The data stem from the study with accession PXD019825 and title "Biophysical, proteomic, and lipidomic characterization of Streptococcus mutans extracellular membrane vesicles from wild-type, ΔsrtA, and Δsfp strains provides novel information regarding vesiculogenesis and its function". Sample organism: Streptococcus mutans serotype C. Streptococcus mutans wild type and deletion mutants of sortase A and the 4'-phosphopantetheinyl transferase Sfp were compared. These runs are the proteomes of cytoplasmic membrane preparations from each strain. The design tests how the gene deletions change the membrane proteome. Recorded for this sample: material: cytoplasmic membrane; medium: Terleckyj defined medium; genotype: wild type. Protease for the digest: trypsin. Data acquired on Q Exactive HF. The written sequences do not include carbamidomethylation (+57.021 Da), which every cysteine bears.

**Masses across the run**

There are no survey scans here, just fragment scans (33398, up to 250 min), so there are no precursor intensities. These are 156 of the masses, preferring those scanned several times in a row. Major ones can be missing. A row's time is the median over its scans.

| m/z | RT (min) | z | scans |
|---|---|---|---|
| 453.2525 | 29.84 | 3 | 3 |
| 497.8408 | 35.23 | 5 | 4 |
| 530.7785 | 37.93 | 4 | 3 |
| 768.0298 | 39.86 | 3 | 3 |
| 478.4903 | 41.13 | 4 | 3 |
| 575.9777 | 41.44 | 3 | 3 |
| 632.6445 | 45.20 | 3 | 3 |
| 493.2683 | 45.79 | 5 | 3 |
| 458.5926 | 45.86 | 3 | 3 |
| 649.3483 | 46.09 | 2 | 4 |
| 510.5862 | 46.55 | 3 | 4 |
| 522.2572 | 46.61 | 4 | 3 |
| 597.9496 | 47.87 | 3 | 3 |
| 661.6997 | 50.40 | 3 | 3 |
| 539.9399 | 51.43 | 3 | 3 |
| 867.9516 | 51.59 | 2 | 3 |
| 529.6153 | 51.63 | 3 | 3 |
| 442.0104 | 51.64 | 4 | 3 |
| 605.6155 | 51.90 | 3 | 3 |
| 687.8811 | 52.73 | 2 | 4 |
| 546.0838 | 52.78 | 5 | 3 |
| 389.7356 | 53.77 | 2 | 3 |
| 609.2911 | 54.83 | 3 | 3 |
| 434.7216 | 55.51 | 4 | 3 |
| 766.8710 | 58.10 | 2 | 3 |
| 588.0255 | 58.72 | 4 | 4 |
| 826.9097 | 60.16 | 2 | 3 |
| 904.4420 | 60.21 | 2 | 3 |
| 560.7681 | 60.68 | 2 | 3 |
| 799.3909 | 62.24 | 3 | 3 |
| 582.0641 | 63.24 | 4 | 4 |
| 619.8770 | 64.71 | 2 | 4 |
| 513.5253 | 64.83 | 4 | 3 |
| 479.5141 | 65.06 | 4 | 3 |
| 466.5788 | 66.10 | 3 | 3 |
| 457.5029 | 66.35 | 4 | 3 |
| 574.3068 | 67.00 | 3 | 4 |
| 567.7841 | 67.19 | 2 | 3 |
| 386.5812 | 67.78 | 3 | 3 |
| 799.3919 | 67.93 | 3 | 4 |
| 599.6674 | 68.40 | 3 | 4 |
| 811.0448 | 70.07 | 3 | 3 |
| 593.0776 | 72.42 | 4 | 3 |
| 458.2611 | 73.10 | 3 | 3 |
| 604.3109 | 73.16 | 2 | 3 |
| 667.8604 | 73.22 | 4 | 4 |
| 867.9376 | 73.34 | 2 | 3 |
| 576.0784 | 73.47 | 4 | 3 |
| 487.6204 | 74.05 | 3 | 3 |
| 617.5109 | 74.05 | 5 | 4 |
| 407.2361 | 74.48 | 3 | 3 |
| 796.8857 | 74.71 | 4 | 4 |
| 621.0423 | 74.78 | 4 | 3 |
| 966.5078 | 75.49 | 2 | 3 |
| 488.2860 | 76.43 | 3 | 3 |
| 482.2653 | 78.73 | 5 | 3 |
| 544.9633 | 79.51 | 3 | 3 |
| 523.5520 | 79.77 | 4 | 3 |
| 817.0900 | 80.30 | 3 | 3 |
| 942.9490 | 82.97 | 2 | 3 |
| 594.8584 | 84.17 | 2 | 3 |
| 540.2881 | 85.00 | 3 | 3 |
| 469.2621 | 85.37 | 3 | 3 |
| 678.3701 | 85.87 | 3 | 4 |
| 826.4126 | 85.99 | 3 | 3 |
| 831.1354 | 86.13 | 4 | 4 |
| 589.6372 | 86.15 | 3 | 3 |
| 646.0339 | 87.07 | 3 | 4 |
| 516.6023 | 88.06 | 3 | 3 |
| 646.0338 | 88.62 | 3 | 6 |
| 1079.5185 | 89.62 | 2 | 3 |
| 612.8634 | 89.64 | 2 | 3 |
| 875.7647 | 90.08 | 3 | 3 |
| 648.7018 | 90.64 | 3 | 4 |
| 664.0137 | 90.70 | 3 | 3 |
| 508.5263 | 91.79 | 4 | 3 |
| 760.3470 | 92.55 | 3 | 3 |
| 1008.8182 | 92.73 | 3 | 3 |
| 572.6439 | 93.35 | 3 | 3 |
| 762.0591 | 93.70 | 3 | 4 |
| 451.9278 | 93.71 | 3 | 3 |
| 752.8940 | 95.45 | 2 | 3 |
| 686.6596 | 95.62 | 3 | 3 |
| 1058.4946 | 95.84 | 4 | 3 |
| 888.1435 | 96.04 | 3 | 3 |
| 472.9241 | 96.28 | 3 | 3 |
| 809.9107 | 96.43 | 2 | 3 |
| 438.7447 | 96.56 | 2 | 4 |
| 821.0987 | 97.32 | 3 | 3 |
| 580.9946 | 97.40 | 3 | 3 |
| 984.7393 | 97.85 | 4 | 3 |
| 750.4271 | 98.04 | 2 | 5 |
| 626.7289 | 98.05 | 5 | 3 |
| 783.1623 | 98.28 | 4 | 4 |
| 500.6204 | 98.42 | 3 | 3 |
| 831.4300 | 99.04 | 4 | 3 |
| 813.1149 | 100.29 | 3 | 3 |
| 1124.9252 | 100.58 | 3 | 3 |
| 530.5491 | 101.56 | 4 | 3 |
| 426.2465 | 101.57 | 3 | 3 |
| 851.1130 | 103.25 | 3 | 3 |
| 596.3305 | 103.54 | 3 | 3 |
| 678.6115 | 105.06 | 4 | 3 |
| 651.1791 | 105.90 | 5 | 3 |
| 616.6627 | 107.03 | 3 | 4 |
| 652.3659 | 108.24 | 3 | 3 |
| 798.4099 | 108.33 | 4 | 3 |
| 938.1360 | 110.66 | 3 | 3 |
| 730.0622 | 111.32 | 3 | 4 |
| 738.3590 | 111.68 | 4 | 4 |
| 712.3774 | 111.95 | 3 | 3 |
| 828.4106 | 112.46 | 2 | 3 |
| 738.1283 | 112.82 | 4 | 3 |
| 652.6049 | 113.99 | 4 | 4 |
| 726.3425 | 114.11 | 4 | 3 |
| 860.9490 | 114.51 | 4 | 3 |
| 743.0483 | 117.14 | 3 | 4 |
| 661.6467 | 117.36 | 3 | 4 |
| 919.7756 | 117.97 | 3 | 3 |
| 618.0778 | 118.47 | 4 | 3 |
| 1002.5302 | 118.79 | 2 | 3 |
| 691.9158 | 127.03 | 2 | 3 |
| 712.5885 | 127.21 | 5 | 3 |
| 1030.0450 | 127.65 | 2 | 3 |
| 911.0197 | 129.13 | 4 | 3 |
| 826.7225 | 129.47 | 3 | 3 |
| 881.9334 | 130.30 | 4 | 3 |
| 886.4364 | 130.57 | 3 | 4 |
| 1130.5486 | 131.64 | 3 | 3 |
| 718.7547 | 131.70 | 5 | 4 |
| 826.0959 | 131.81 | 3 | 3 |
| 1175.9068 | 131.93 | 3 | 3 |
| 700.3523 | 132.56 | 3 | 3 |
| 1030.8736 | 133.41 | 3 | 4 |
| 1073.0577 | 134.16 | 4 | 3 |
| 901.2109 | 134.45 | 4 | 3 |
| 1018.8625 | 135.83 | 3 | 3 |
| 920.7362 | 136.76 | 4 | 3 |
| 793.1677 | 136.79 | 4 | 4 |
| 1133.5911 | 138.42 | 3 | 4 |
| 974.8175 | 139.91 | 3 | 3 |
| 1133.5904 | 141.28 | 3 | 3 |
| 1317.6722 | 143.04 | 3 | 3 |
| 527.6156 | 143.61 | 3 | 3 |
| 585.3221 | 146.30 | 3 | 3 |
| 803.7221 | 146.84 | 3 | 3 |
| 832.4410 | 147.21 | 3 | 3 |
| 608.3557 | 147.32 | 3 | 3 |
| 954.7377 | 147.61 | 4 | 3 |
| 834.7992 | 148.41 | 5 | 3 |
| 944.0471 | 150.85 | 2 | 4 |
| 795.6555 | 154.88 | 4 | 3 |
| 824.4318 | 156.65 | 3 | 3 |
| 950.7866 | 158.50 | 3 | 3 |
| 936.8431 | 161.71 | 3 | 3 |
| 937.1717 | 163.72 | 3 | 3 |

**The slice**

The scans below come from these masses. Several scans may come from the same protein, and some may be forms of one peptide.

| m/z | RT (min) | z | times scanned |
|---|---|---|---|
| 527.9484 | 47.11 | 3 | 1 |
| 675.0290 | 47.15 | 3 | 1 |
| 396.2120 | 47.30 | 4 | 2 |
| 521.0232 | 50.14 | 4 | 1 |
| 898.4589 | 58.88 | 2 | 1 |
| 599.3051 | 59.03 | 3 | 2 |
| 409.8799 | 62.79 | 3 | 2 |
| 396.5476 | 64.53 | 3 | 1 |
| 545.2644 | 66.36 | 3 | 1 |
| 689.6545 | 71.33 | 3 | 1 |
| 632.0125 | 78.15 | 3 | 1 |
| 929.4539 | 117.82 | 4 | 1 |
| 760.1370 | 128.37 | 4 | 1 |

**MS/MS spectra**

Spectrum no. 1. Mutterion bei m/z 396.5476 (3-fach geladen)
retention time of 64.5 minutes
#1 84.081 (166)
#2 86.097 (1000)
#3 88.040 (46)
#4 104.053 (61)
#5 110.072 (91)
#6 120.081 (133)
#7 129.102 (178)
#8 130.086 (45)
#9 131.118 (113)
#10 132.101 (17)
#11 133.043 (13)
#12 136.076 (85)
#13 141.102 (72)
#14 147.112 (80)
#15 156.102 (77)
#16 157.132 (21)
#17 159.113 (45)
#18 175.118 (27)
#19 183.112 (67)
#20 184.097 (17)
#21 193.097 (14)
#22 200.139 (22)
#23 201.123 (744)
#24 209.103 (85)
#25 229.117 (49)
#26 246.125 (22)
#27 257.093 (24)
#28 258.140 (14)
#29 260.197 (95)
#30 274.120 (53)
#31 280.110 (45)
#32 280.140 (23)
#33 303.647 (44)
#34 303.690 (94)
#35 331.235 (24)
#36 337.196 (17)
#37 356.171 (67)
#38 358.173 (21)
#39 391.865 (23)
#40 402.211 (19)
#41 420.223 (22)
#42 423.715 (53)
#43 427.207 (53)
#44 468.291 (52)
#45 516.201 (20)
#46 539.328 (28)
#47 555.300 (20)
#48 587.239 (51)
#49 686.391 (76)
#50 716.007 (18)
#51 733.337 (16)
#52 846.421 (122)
Likeliest peptide: DIICFAHAKI [0.99]
Source protein: ATP-grasp domain-containing protein (SMU_1321c, Q8DTL4)
Explained peaks:
m/z 132.10: y1
m/z 260.20: y2
m/z 331.24: y3
m/z 468.29: y4
m/z 539.33: y5
m/z 686.39: y6
m/z 846.42: y7
m/z 423.72: y7(2+)
m/z 229.12: b2
m/z 88.04: a1
m/z 201.12: a2
m/z 200.14: internal-AK
m/z 209.10: internal-AH
m/z 246.13: internal-IC-28
m/z 274.12: internal-IC
m/z 280.14: internal-AHA
m/z 337.20: internal-HAK
m/z 356.17: internal-FAH
m/z 427.21: internal-FAHA
m/z 516.20: internal-CFAH
m/z 84.08: Imm-K-17
m/z 86.10: Imm-L/I
m/z 110.07: Imm-H
m/z 120.08: Imm-F
m/z 133.04: Imm-C(cam)

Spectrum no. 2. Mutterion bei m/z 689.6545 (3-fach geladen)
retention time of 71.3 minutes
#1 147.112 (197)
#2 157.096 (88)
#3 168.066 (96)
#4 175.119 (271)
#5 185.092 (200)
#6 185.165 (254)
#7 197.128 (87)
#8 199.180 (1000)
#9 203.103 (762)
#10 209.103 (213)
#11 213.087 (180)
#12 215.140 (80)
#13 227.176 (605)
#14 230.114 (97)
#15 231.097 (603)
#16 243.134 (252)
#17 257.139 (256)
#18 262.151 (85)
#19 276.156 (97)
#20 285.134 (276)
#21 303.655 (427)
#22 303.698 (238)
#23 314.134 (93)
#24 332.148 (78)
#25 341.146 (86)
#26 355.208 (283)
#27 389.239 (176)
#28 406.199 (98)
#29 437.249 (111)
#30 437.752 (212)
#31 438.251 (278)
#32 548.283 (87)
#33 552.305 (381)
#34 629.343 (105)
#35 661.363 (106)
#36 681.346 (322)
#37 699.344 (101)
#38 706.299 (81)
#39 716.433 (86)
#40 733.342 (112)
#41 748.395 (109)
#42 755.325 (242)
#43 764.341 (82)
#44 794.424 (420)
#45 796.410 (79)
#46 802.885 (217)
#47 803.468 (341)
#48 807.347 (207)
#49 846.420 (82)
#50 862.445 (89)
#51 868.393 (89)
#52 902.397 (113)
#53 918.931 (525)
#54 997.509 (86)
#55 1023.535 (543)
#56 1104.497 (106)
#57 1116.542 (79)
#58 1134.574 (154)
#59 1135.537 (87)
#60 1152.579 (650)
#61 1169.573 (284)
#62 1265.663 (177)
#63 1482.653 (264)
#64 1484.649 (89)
Likeliest peptide: TETMNEMRDIICFAHAK [0.99]
Source protein: ATP-grasp domain-containing protein (SMU_1321c, Q8DTL4)
Explained peaks:
m/z 147.11: y1
m/z 355.21: y3
m/z 733.34: y6
m/z 846.42: y7
m/z 681.35: y11(2+)
m/z 802.89: y13(2+)
m/z 868.39: y14(2+)
m/z 918.93: y15(2+)
m/z 231.10: b2
m/z 332.15: b3
m/z 213.09: b2-18
m/z 314.13: b3-18
m/z 203.10: a2
Further peaks fit a co-eluting peptide: LLETQLEYIEK [z=2] - b2 227.18, y2 276.16, y3 389.24, y4 552.31, y6 794.42, y8 1023.54, y9 1152.58, y10 1265.66

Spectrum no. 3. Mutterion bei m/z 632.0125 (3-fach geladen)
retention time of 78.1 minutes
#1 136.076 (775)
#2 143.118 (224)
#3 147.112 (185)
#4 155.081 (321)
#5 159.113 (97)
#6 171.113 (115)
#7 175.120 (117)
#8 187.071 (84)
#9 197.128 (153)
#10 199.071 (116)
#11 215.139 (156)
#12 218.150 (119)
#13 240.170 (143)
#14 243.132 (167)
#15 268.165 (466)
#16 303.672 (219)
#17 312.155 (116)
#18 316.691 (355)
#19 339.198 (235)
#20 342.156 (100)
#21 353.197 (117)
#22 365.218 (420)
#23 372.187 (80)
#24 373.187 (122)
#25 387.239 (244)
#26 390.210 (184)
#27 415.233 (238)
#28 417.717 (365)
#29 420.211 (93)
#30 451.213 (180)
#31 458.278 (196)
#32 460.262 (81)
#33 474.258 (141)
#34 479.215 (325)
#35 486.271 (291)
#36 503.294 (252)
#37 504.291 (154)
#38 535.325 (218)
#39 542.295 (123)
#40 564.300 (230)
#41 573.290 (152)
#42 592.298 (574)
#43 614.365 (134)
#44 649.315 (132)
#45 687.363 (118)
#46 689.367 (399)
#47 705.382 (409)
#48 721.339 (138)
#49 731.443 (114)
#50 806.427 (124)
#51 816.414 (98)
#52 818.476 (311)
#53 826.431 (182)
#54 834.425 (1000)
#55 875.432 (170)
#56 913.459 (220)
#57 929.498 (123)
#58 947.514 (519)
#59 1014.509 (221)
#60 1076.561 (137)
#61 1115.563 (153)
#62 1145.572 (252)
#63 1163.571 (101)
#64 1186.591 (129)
Likeliest peptide: FGHHIIEIESVPGIFAK [0.99]
Source protein: ATP-grasp domain-containing protein (SMU_1321c, Q8DTL4)
Explained peaks:
m/z 147.11: y1
m/z 218.15: y2
m/z 365.22: y3
m/z 535.33: y5
m/z 268.17: y5(2+)
m/z 316.69: y6(2+)
m/z 731.44: y7
m/z 818.48: y8
m/z 342.16: b3
m/z 479.22: b4
m/z 592.30: b5
m/z 705.38: b6
m/z 353.20: b6(2+)
m/z 834.43: b7
m/z 417.72: b7(2+)
m/z 947.51: b8
m/z 474.26: b8(2+)
m/z 1076.56: b9
m/z 1163.57: b10
m/z 816.41: b7-18
m/z 929.50: b8-18
m/z 1145.57: b10-18
m/z 573.29: b10-18(2+)
m/z 564.30: a5
m/z 806.43: a7
m/z 143.12: internal-GI-28
m/z 155.08: internal-PG
m/z 171.11: internal-GI
m/z 197.13: internal-VP
m/z 215.14: internal-IE-28
m/z 243.13: internal-IE
m/z 415.23: internal-PGIF
m/z 486.27: internal-PGIFA

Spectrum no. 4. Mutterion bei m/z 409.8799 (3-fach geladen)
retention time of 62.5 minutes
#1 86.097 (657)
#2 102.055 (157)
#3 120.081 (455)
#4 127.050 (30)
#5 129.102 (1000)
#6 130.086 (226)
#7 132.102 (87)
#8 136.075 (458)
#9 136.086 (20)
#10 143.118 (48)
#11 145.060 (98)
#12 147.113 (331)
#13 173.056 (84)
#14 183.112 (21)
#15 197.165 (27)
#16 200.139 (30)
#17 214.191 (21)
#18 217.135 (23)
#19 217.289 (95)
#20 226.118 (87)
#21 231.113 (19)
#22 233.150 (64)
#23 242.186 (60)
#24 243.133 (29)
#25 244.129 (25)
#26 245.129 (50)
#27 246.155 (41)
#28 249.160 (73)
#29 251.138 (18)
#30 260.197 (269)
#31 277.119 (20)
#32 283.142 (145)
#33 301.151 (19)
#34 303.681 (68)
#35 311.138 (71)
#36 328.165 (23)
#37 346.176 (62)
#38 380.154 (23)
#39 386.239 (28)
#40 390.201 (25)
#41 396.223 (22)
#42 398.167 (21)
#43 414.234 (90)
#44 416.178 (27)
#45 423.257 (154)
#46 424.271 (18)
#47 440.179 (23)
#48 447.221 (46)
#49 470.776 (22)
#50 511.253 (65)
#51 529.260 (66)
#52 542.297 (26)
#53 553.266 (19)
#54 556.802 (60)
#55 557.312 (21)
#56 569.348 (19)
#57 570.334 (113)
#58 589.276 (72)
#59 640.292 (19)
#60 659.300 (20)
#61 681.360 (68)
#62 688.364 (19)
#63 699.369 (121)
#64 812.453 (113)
Likeliest peptide: N(+0.98)GDKIEFYLK [0.99]
Source protein: DUF4430 domain-containing protein (IGS65_004505, A0AAX1K5N0)
Explained peaks:
m/z 147.11: y1
m/z 260.20: y2
m/z 423.26: y3
m/z 699.37: y5
m/z 812.45: y6
m/z 470.78: y7(2+)
m/z 556.80: y9(2+)
m/z 173.06: b2
m/z 416.18: b4
m/z 529.26: b5
m/z 129.10: y1-18
m/z 130.09: y1-17
m/z 242.19: y2-18
m/z 681.36: y5-18
m/z 398.17: b4-18
m/z 511.25: b5-18
m/z 640.29: b6-18
m/z 145.06: a2
m/z 243.13: internal-IE
m/z 244.13: internal-DK
m/z 277.12: internal-EF
m/z 283.14: internal-FY-28
m/z 301.15: internal-GDK
m/z 311.14: internal-FY
m/z 390.20: internal-IEF
m/z 414.23: internal-GDKI
m/z 440.18: internal-EFY
m/z 553.27: internal-IEFY
m/z 86.10: Imm-L/I
m/z 102.06: Imm-E
m/z 120.08: Imm-F
m/z 136.08: Imm-Y

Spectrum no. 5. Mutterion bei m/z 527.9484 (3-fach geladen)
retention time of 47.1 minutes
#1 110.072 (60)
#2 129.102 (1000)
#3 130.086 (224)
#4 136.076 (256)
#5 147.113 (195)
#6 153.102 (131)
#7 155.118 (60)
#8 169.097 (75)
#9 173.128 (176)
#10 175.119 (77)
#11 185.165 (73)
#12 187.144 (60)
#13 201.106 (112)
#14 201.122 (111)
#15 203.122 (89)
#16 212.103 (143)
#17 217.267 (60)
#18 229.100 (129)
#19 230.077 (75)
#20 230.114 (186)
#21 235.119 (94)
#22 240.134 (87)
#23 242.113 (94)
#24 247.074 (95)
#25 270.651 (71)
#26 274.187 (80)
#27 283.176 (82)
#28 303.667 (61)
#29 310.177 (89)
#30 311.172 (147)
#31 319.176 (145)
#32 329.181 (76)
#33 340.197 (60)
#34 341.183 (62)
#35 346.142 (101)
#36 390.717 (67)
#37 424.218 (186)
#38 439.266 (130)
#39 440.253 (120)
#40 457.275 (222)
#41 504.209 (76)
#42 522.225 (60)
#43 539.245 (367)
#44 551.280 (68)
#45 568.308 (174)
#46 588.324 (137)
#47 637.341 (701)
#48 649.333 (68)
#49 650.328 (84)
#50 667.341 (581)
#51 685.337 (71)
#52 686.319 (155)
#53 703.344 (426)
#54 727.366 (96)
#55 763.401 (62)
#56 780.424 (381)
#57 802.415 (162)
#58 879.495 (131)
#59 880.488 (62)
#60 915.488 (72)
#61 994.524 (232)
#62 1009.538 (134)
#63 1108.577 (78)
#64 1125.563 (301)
Likeliest peptide: KGATVMDVLKDNYK [0.99]
Source protein: DUF4430 domain-containing protein (IGS65_004505, A0AAX1K5N0)
Explained peaks:
m/z 147.11: y1
m/z 310.18: y2
m/z 424.22: y3
m/z 539.25: y4
m/z 667.34: y5
m/z 780.42: y6
m/z 390.72: y6(2+)
m/z 879.50: y7
m/z 440.25: y7(2+)
m/z 994.52: y8
m/z 1125.56: y9
m/z 727.37: y13(2+)
m/z 457.28: b5
m/z 588.32: b6
m/z 703.34: b7
m/z 802.42: b8
m/z 915.49: b9
m/z 129.10: y1-18
m/z 130.09: y1-17
m/z 522.23: y4-17
m/z 649.33: y5-18
m/z 763.40: y6-17
m/z 169.10: b2-17
m/z 240.13: b3-17
m/z 340.20: b4-18
m/z 341.18: b4-17
m/z 439.27: b5-18
m/z 685.34: b7-18
m/z 686.32: b7-17
m/z 173.13: internal-TV-28
m/z 201.12: internal-TV
m/z 212.10: internal-GAT-18
m/z 230.08: internal-DN
m/z 230.11: internal-GAT
m/z 247.07: internal-MD
m/z 329.18: internal-GATV
m/z 346.14: internal-VMD
m/z 136.08: Imm-Y

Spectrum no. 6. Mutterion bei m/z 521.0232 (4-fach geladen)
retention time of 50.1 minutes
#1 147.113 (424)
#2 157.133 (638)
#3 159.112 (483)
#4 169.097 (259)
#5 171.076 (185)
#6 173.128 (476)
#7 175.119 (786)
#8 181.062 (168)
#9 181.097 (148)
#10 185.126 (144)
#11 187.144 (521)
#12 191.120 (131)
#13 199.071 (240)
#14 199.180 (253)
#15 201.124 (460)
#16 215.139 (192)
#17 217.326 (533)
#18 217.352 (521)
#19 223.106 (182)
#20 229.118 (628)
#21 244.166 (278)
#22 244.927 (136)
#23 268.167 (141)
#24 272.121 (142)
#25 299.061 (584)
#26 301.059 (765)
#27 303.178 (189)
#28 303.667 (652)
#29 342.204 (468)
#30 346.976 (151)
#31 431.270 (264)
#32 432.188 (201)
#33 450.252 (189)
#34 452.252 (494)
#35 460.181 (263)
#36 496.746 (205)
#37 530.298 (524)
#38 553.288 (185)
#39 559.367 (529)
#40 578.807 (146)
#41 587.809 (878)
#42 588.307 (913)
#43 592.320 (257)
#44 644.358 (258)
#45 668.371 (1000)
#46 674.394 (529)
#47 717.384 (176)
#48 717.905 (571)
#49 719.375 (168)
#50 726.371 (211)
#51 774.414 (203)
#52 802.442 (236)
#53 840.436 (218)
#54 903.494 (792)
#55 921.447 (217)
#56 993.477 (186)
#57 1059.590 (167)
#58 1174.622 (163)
Likeliest peptide: ESGGFITTIDGVTQDKKAGR picked at isotope +1 [0.99]
Source protein: DUF4430 domain-containing protein (IGS65_004505, A0AAX1K5N0)
Explained peaks:
m/z 175.12: y1
m/z 303.18: y3
m/z 431.27: y4
m/z 559.37: y5
m/z 674.39: y6
m/z 802.44: y7
m/z 903.49: y8
m/z 452.25: y8(2+)
m/z 1059.59: y10
m/z 530.30: y10(2+)
m/z 1174.62: y11
m/z 587.81: y11(2+)
m/z 644.36: y12(2+)
m/z 578.81: y11-18(2+)
m/z 199.07: b2-18
m/z 460.18: b5-18
m/z 588.31: y11(2+)+i

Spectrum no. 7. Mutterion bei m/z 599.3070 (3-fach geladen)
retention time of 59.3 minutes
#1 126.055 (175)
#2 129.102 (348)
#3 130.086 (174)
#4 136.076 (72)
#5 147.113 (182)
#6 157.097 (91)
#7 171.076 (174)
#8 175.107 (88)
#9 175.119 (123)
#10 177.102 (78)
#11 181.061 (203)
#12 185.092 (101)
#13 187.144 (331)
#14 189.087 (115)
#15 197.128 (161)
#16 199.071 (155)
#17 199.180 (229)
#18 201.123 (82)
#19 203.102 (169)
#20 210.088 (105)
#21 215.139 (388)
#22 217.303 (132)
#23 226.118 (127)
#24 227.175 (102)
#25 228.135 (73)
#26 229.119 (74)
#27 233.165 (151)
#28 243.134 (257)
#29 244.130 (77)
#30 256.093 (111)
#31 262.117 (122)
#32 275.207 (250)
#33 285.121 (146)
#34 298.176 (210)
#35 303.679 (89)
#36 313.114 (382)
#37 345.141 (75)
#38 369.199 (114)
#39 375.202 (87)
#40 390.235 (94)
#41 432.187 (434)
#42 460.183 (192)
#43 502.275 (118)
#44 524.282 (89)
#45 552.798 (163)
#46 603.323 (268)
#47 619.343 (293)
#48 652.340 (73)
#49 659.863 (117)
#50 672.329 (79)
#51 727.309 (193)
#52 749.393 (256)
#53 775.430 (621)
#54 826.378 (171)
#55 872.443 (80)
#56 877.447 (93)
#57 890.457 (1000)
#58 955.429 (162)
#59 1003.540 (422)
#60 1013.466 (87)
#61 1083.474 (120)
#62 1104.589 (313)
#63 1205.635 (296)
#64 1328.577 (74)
Likeliest peptide: ESGGFITTIDGVTQDKK [0.99]
Source protein: DUF4430 domain-containing protein (IGS65_004505, A0AAX1K5N0)
Explained peaks:
m/z 147.11: y1
m/z 275.21: y2
m/z 390.24: y3
m/z 619.34: y5
m/z 775.43: y7
m/z 890.46: y8
m/z 1003.54: y9
m/z 502.28: y9(2+)
m/z 1104.59: y10
m/z 552.80: y10(2+)
m/z 1205.64: y11
m/z 603.32: y11(2+)
m/z 659.86: y12(2+)
m/z 129.10: y1-18
m/z 130.09: y1-17
m/z 872.44: y8-18
m/z 199.07: b2-18
m/z 256.09: b3-18
m/z 313.11: b4-18
m/z 460.18: b5-18
m/z 189.09: a2
m/z 157.10: internal-GV
m/z 175.11: internal-TT-28
m/z 185.09: internal-TT-18
m/z 187.14: internal-IT-28
m/z 197.13: internal-IT-18
m/z 201.12: internal-VT
m/z 203.10: internal-TT
m/z 215.14: internal-IT
m/z 229.12: internal-ID
m/z 244.13: internal-DK
m/z 262.12: internal-GGF
m/z 345.14: internal-TQD
m/z 375.20: internal-GGFI

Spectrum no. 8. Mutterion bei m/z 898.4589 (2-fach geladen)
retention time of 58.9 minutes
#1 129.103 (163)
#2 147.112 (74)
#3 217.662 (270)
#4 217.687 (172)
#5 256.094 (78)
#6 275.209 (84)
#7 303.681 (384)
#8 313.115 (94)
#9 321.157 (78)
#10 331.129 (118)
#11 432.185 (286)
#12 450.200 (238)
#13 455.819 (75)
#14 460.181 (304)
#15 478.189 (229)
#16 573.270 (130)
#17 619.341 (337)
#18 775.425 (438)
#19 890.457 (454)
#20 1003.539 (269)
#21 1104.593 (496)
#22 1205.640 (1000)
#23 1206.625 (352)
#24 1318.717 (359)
Same neutral mass as scan 7, at another charge and at about the same time. The peaks in common include that scan's y1, y2, y5, y7, y8, y9, y10 and y11.
Likeliest peptide: ESGGFITTIDGVTQDKK [0.99]
Source protein: DUF4430 domain-containing protein (IGS65_004505, A0AAX1K5N0)
Explained peaks:
m/z 147.11: y1
m/z 275.21: y2
m/z 619.34: y5
m/z 775.43: y7
m/z 890.46: y8
m/z 1003.54: y9
m/z 1104.59: y10
m/z 1205.64: y11
m/z 1318.72: y12
m/z 331.13: b4
m/z 478.19: b5
m/z 129.10: y1-18
m/z 256.09: b3-18
m/z 313.12: b4-18
m/z 460.18: b5-18
m/z 573.27: b6-18
m/z 450.20: a5

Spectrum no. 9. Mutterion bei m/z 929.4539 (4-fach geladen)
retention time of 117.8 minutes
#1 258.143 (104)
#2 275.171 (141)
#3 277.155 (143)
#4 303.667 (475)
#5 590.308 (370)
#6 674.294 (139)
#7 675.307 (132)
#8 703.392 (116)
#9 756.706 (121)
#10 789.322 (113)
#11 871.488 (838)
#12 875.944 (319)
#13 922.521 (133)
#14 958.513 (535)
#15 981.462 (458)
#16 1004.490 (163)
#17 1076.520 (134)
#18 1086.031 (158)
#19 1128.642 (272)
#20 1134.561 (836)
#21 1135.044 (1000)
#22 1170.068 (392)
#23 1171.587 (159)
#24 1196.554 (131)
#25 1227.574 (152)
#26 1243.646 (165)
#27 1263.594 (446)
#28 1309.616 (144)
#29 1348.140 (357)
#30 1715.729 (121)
Likeliest peptide: LYEN(+0.98)GINTLGIADAPYEQLSQGLRDHLTEYYR picked at isotope +1 [0.80]; or LYENGIN(+0.98)TLGIADAPYEQLSQGLRDHLTEYYR picked at isotope +1 [0.10]
Source protein: a variant or close relative of ATP-grasp domain-containing protein (SMU_1321c, Q8DTL4)
Explained peaks (first sequence):
m/z 981.46: y7
m/z 875.94: y14(2+)
m/z 1004.49: y16(2+)
m/z 1086.03: y17(2+)
m/z 1134.56: y18(2+)
m/z 756.71: y18(3+)
m/z 1170.07: y19(2+)
m/z 1227.57: y20(2+)
m/z 1348.14: y23(2+)
m/z 277.16: b2
m/z 1076.52: b10
m/z 674.29: b6-17
m/z 1171.59: b11-18

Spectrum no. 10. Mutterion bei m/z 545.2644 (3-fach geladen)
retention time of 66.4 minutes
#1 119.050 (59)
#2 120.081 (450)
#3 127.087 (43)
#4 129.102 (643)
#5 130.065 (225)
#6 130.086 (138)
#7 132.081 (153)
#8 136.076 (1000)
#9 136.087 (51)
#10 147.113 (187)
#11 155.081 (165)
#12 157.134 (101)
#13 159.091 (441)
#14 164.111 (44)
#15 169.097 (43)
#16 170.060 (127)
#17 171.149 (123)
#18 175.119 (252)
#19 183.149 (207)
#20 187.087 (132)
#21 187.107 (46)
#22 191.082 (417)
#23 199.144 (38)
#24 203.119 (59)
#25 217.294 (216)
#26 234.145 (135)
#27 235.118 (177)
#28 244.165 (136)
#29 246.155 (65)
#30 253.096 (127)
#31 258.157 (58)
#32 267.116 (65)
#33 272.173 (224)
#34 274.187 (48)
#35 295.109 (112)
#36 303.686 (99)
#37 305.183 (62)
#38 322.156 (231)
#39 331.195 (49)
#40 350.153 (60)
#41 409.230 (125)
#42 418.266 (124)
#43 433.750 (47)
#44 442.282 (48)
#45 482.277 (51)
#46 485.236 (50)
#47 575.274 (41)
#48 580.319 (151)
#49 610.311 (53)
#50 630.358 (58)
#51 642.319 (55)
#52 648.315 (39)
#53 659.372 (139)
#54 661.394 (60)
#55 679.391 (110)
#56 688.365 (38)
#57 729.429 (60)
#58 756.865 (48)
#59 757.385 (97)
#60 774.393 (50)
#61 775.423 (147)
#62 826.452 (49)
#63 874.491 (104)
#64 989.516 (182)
Likeliest peptide: YWM(+15.99)FDVNDKLASK picked at isotope +1 [0.98]
Source protein: DUF4430 domain-containing protein (IGS65_004505, A0AAX1K5N0)
Explained peaks:
m/z 147.11: y1
m/z 234.15: y2
m/z 305.18: y3
m/z 418.27: y4
m/z 661.39: y6
m/z 331.20: y6(2+)
m/z 775.42: y7
m/z 874.49: y8
m/z 989.52: y9
m/z 642.32: y11(2+)
m/z 350.15: b2
m/z 129.10: y1-18
m/z 130.09: y1-17
m/z 322.16: a2
m/z 120.08: Imm-F
m/z 136.08: Imm-Y
m/z 159.09: Imm-W

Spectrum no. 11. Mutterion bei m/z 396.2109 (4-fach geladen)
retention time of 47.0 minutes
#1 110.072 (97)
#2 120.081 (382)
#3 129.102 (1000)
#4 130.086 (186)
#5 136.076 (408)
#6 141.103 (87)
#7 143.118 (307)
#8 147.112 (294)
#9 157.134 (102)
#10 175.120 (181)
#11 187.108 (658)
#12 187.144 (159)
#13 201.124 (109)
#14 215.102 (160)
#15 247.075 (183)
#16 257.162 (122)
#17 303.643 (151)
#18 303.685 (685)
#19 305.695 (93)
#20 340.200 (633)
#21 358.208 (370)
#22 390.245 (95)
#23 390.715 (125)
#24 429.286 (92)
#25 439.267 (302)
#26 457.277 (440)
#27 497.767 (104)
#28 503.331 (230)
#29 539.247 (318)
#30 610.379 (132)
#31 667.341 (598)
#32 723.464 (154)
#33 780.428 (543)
The same neutral mass as scan 5, in a different charge state and at about the same time. Shared peaks include scan 5's b5, y1, y4, y5, y6 and y6(2+).
Likeliest peptide: KGATVMDVLKDNYK [0.90]
Source protein: DUF4430 domain-containing protein (IGS65_004505, A0AAX1K5N0)
Explained peaks:
m/z 147.11: y1
m/z 539.25: y4
m/z 667.34: y5
m/z 780.43: y6
m/z 390.72: y6(2+)
m/z 497.77: y8(2+)
m/z 257.16: b3
m/z 358.21: b4
m/z 457.28: b5
m/z 129.10: y1-18
m/z 130.09: y1-17
m/z 340.20: b4-18
m/z 439.27: b5-18
m/z 187.11: internal-DV-28
m/z 201.12: internal-TV
m/z 215.10: internal-DV
m/z 247.08: internal-MD
m/z 136.08: Imm-Y

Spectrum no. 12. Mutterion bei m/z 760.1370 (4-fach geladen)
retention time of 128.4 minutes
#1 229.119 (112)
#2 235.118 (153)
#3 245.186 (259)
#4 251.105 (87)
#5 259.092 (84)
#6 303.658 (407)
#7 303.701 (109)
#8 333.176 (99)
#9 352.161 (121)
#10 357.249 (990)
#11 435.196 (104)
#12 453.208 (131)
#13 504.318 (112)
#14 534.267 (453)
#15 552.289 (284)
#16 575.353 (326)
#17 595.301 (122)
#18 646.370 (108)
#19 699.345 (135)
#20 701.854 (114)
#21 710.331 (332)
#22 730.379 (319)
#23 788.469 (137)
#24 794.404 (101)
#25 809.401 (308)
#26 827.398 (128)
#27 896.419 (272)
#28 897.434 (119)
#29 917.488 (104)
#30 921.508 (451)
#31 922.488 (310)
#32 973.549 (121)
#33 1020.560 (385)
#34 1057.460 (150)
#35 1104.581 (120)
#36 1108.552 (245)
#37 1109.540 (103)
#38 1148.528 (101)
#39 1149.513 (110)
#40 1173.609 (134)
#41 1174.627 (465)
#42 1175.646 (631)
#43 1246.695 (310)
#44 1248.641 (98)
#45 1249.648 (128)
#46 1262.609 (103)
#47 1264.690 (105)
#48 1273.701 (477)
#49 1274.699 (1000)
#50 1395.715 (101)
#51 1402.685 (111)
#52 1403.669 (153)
Likeliest peptide: DVHTVFQSYALFPHMTVFENVAFPLK [0.90]
Source protein: Spermidine/putrescine import ATP-binding protein PotA (potA, Q8DUF7)
Explained peaks:
m/z 357.25: y3
m/z 504.32: y4
m/z 575.35: y5
m/z 788.47: y7
m/z 1264.69: y11
m/z 1395.72: y12
m/z 352.16: b3
m/z 453.21: b4
m/z 699.35: b6
m/z 827.40: b7
m/z 1148.53: b10
m/z 435.20: b4-18
m/z 534.27: b5-18
m/z 809.40: b7-18
m/z 896.42: b8-18

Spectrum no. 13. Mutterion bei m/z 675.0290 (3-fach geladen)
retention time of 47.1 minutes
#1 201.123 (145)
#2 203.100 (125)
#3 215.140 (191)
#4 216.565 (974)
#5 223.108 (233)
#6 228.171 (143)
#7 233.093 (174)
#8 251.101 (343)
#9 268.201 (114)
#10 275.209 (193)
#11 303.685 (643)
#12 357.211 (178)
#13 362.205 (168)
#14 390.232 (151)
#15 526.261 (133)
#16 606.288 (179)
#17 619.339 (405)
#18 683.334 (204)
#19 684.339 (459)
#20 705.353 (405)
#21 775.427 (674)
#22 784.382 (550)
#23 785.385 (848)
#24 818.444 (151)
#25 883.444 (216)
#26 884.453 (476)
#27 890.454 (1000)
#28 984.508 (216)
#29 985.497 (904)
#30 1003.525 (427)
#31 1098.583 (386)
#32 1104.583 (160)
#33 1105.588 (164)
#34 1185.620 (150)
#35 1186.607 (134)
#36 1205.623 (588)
Compared with scan 8, the neutral mass is about 227.16 Da heavier. Shared peaks include that scan's y2, y5, y7, y8, y10 and y11. Moved by the same mass: that scan's b5 to 705.35 (b7 here).
Likeliest peptide: VKESGGFITTIDGVTQDKK [0.99]
Source protein: DUF4430 domain-containing protein (IGS65_004505, A0AAX1K5N0)
Explained peaks:
m/z 275.21: y2
m/z 390.23: y3
m/z 619.34: y5
m/z 775.43: y7
m/z 890.45: y8
m/z 1104.58: y10
m/z 1205.62: y11
m/z 228.17: b2
m/z 357.21: b3
m/z 705.35: b7
m/z 818.44: b8
m/z 362.21: internal-FIT
m/z 1105.59: y10+i

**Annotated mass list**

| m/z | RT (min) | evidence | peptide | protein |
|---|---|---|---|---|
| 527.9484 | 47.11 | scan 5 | KGATVMDVLKDNYK | DUF4430 domain-containing protein (A0AAX1K5N0) |
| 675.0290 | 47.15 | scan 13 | VKESGGFITTIDGVTQDKK | DUF4430 domain-containing protein (A0AAX1K5N0) |
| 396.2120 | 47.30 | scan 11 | KGATVMDVLKDNYK | DUF4430 domain-containing protein (A0AAX1K5N0) |
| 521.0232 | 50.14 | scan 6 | ESGGFITTIDGVTQDKKAGR picked at isotope +1 | DUF4430 domain-containing protein (A0AAX1K5N0) |
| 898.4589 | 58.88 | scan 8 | ESGGFITTIDGVTQDKK | DUF4430 domain-containing protein (A0AAX1K5N0) |
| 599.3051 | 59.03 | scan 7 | ESGGFITTIDGVTQDKK | DUF4430 domain-containing protein (A0AAX1K5N0) |
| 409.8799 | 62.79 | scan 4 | N(+0.98)GDKIEFYLK | DUF4430 domain-containing protein (A0AAX1K5N0) |
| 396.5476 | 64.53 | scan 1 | DIICFAHAKI | ATP-grasp domain-containing protein (Q8DTL4) |
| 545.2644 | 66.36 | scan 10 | YWM(+15.99)FDVNDKLASK picked at isotope +1 | DUF4430 domain-containing protein (A0AAX1K5N0) |
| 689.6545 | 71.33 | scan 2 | TETMNEMRDIICFAHAK | ATP-grasp domain-containing protein (Q8DTL4) |
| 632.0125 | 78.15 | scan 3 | FGHHIIEIESVPGIFAK | ATP-grasp domain-containing protein (Q8DTL4) |
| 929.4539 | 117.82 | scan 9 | LYEN(+0.98)GINTLGIADAPYEQLSQGLRDHLTEYYR picked at isotope +1 (uncertain) | a variant or close relative of ATP-grasp domain-containing protein (Q8DTL4) |
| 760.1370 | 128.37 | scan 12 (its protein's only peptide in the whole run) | DVHTVFQSYALFPHMTVFENVAFPLK | potA (rests on one peptide) |

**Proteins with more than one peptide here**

- Scans 1, 2, 3 and 9: 4 peptides of ATP-grasp domain-containing protein (SMU_1321c, Q8DTL4) or of its close relatives.
- Scans 4, 5, 6, 7, 8, 10, 11 and 13: 6 peptides of DUF4430 domain-containing protein (IGS65_004505, A0AAX1K5N0). These scans cover residues 57-105 and 114-123 of its 129 residues.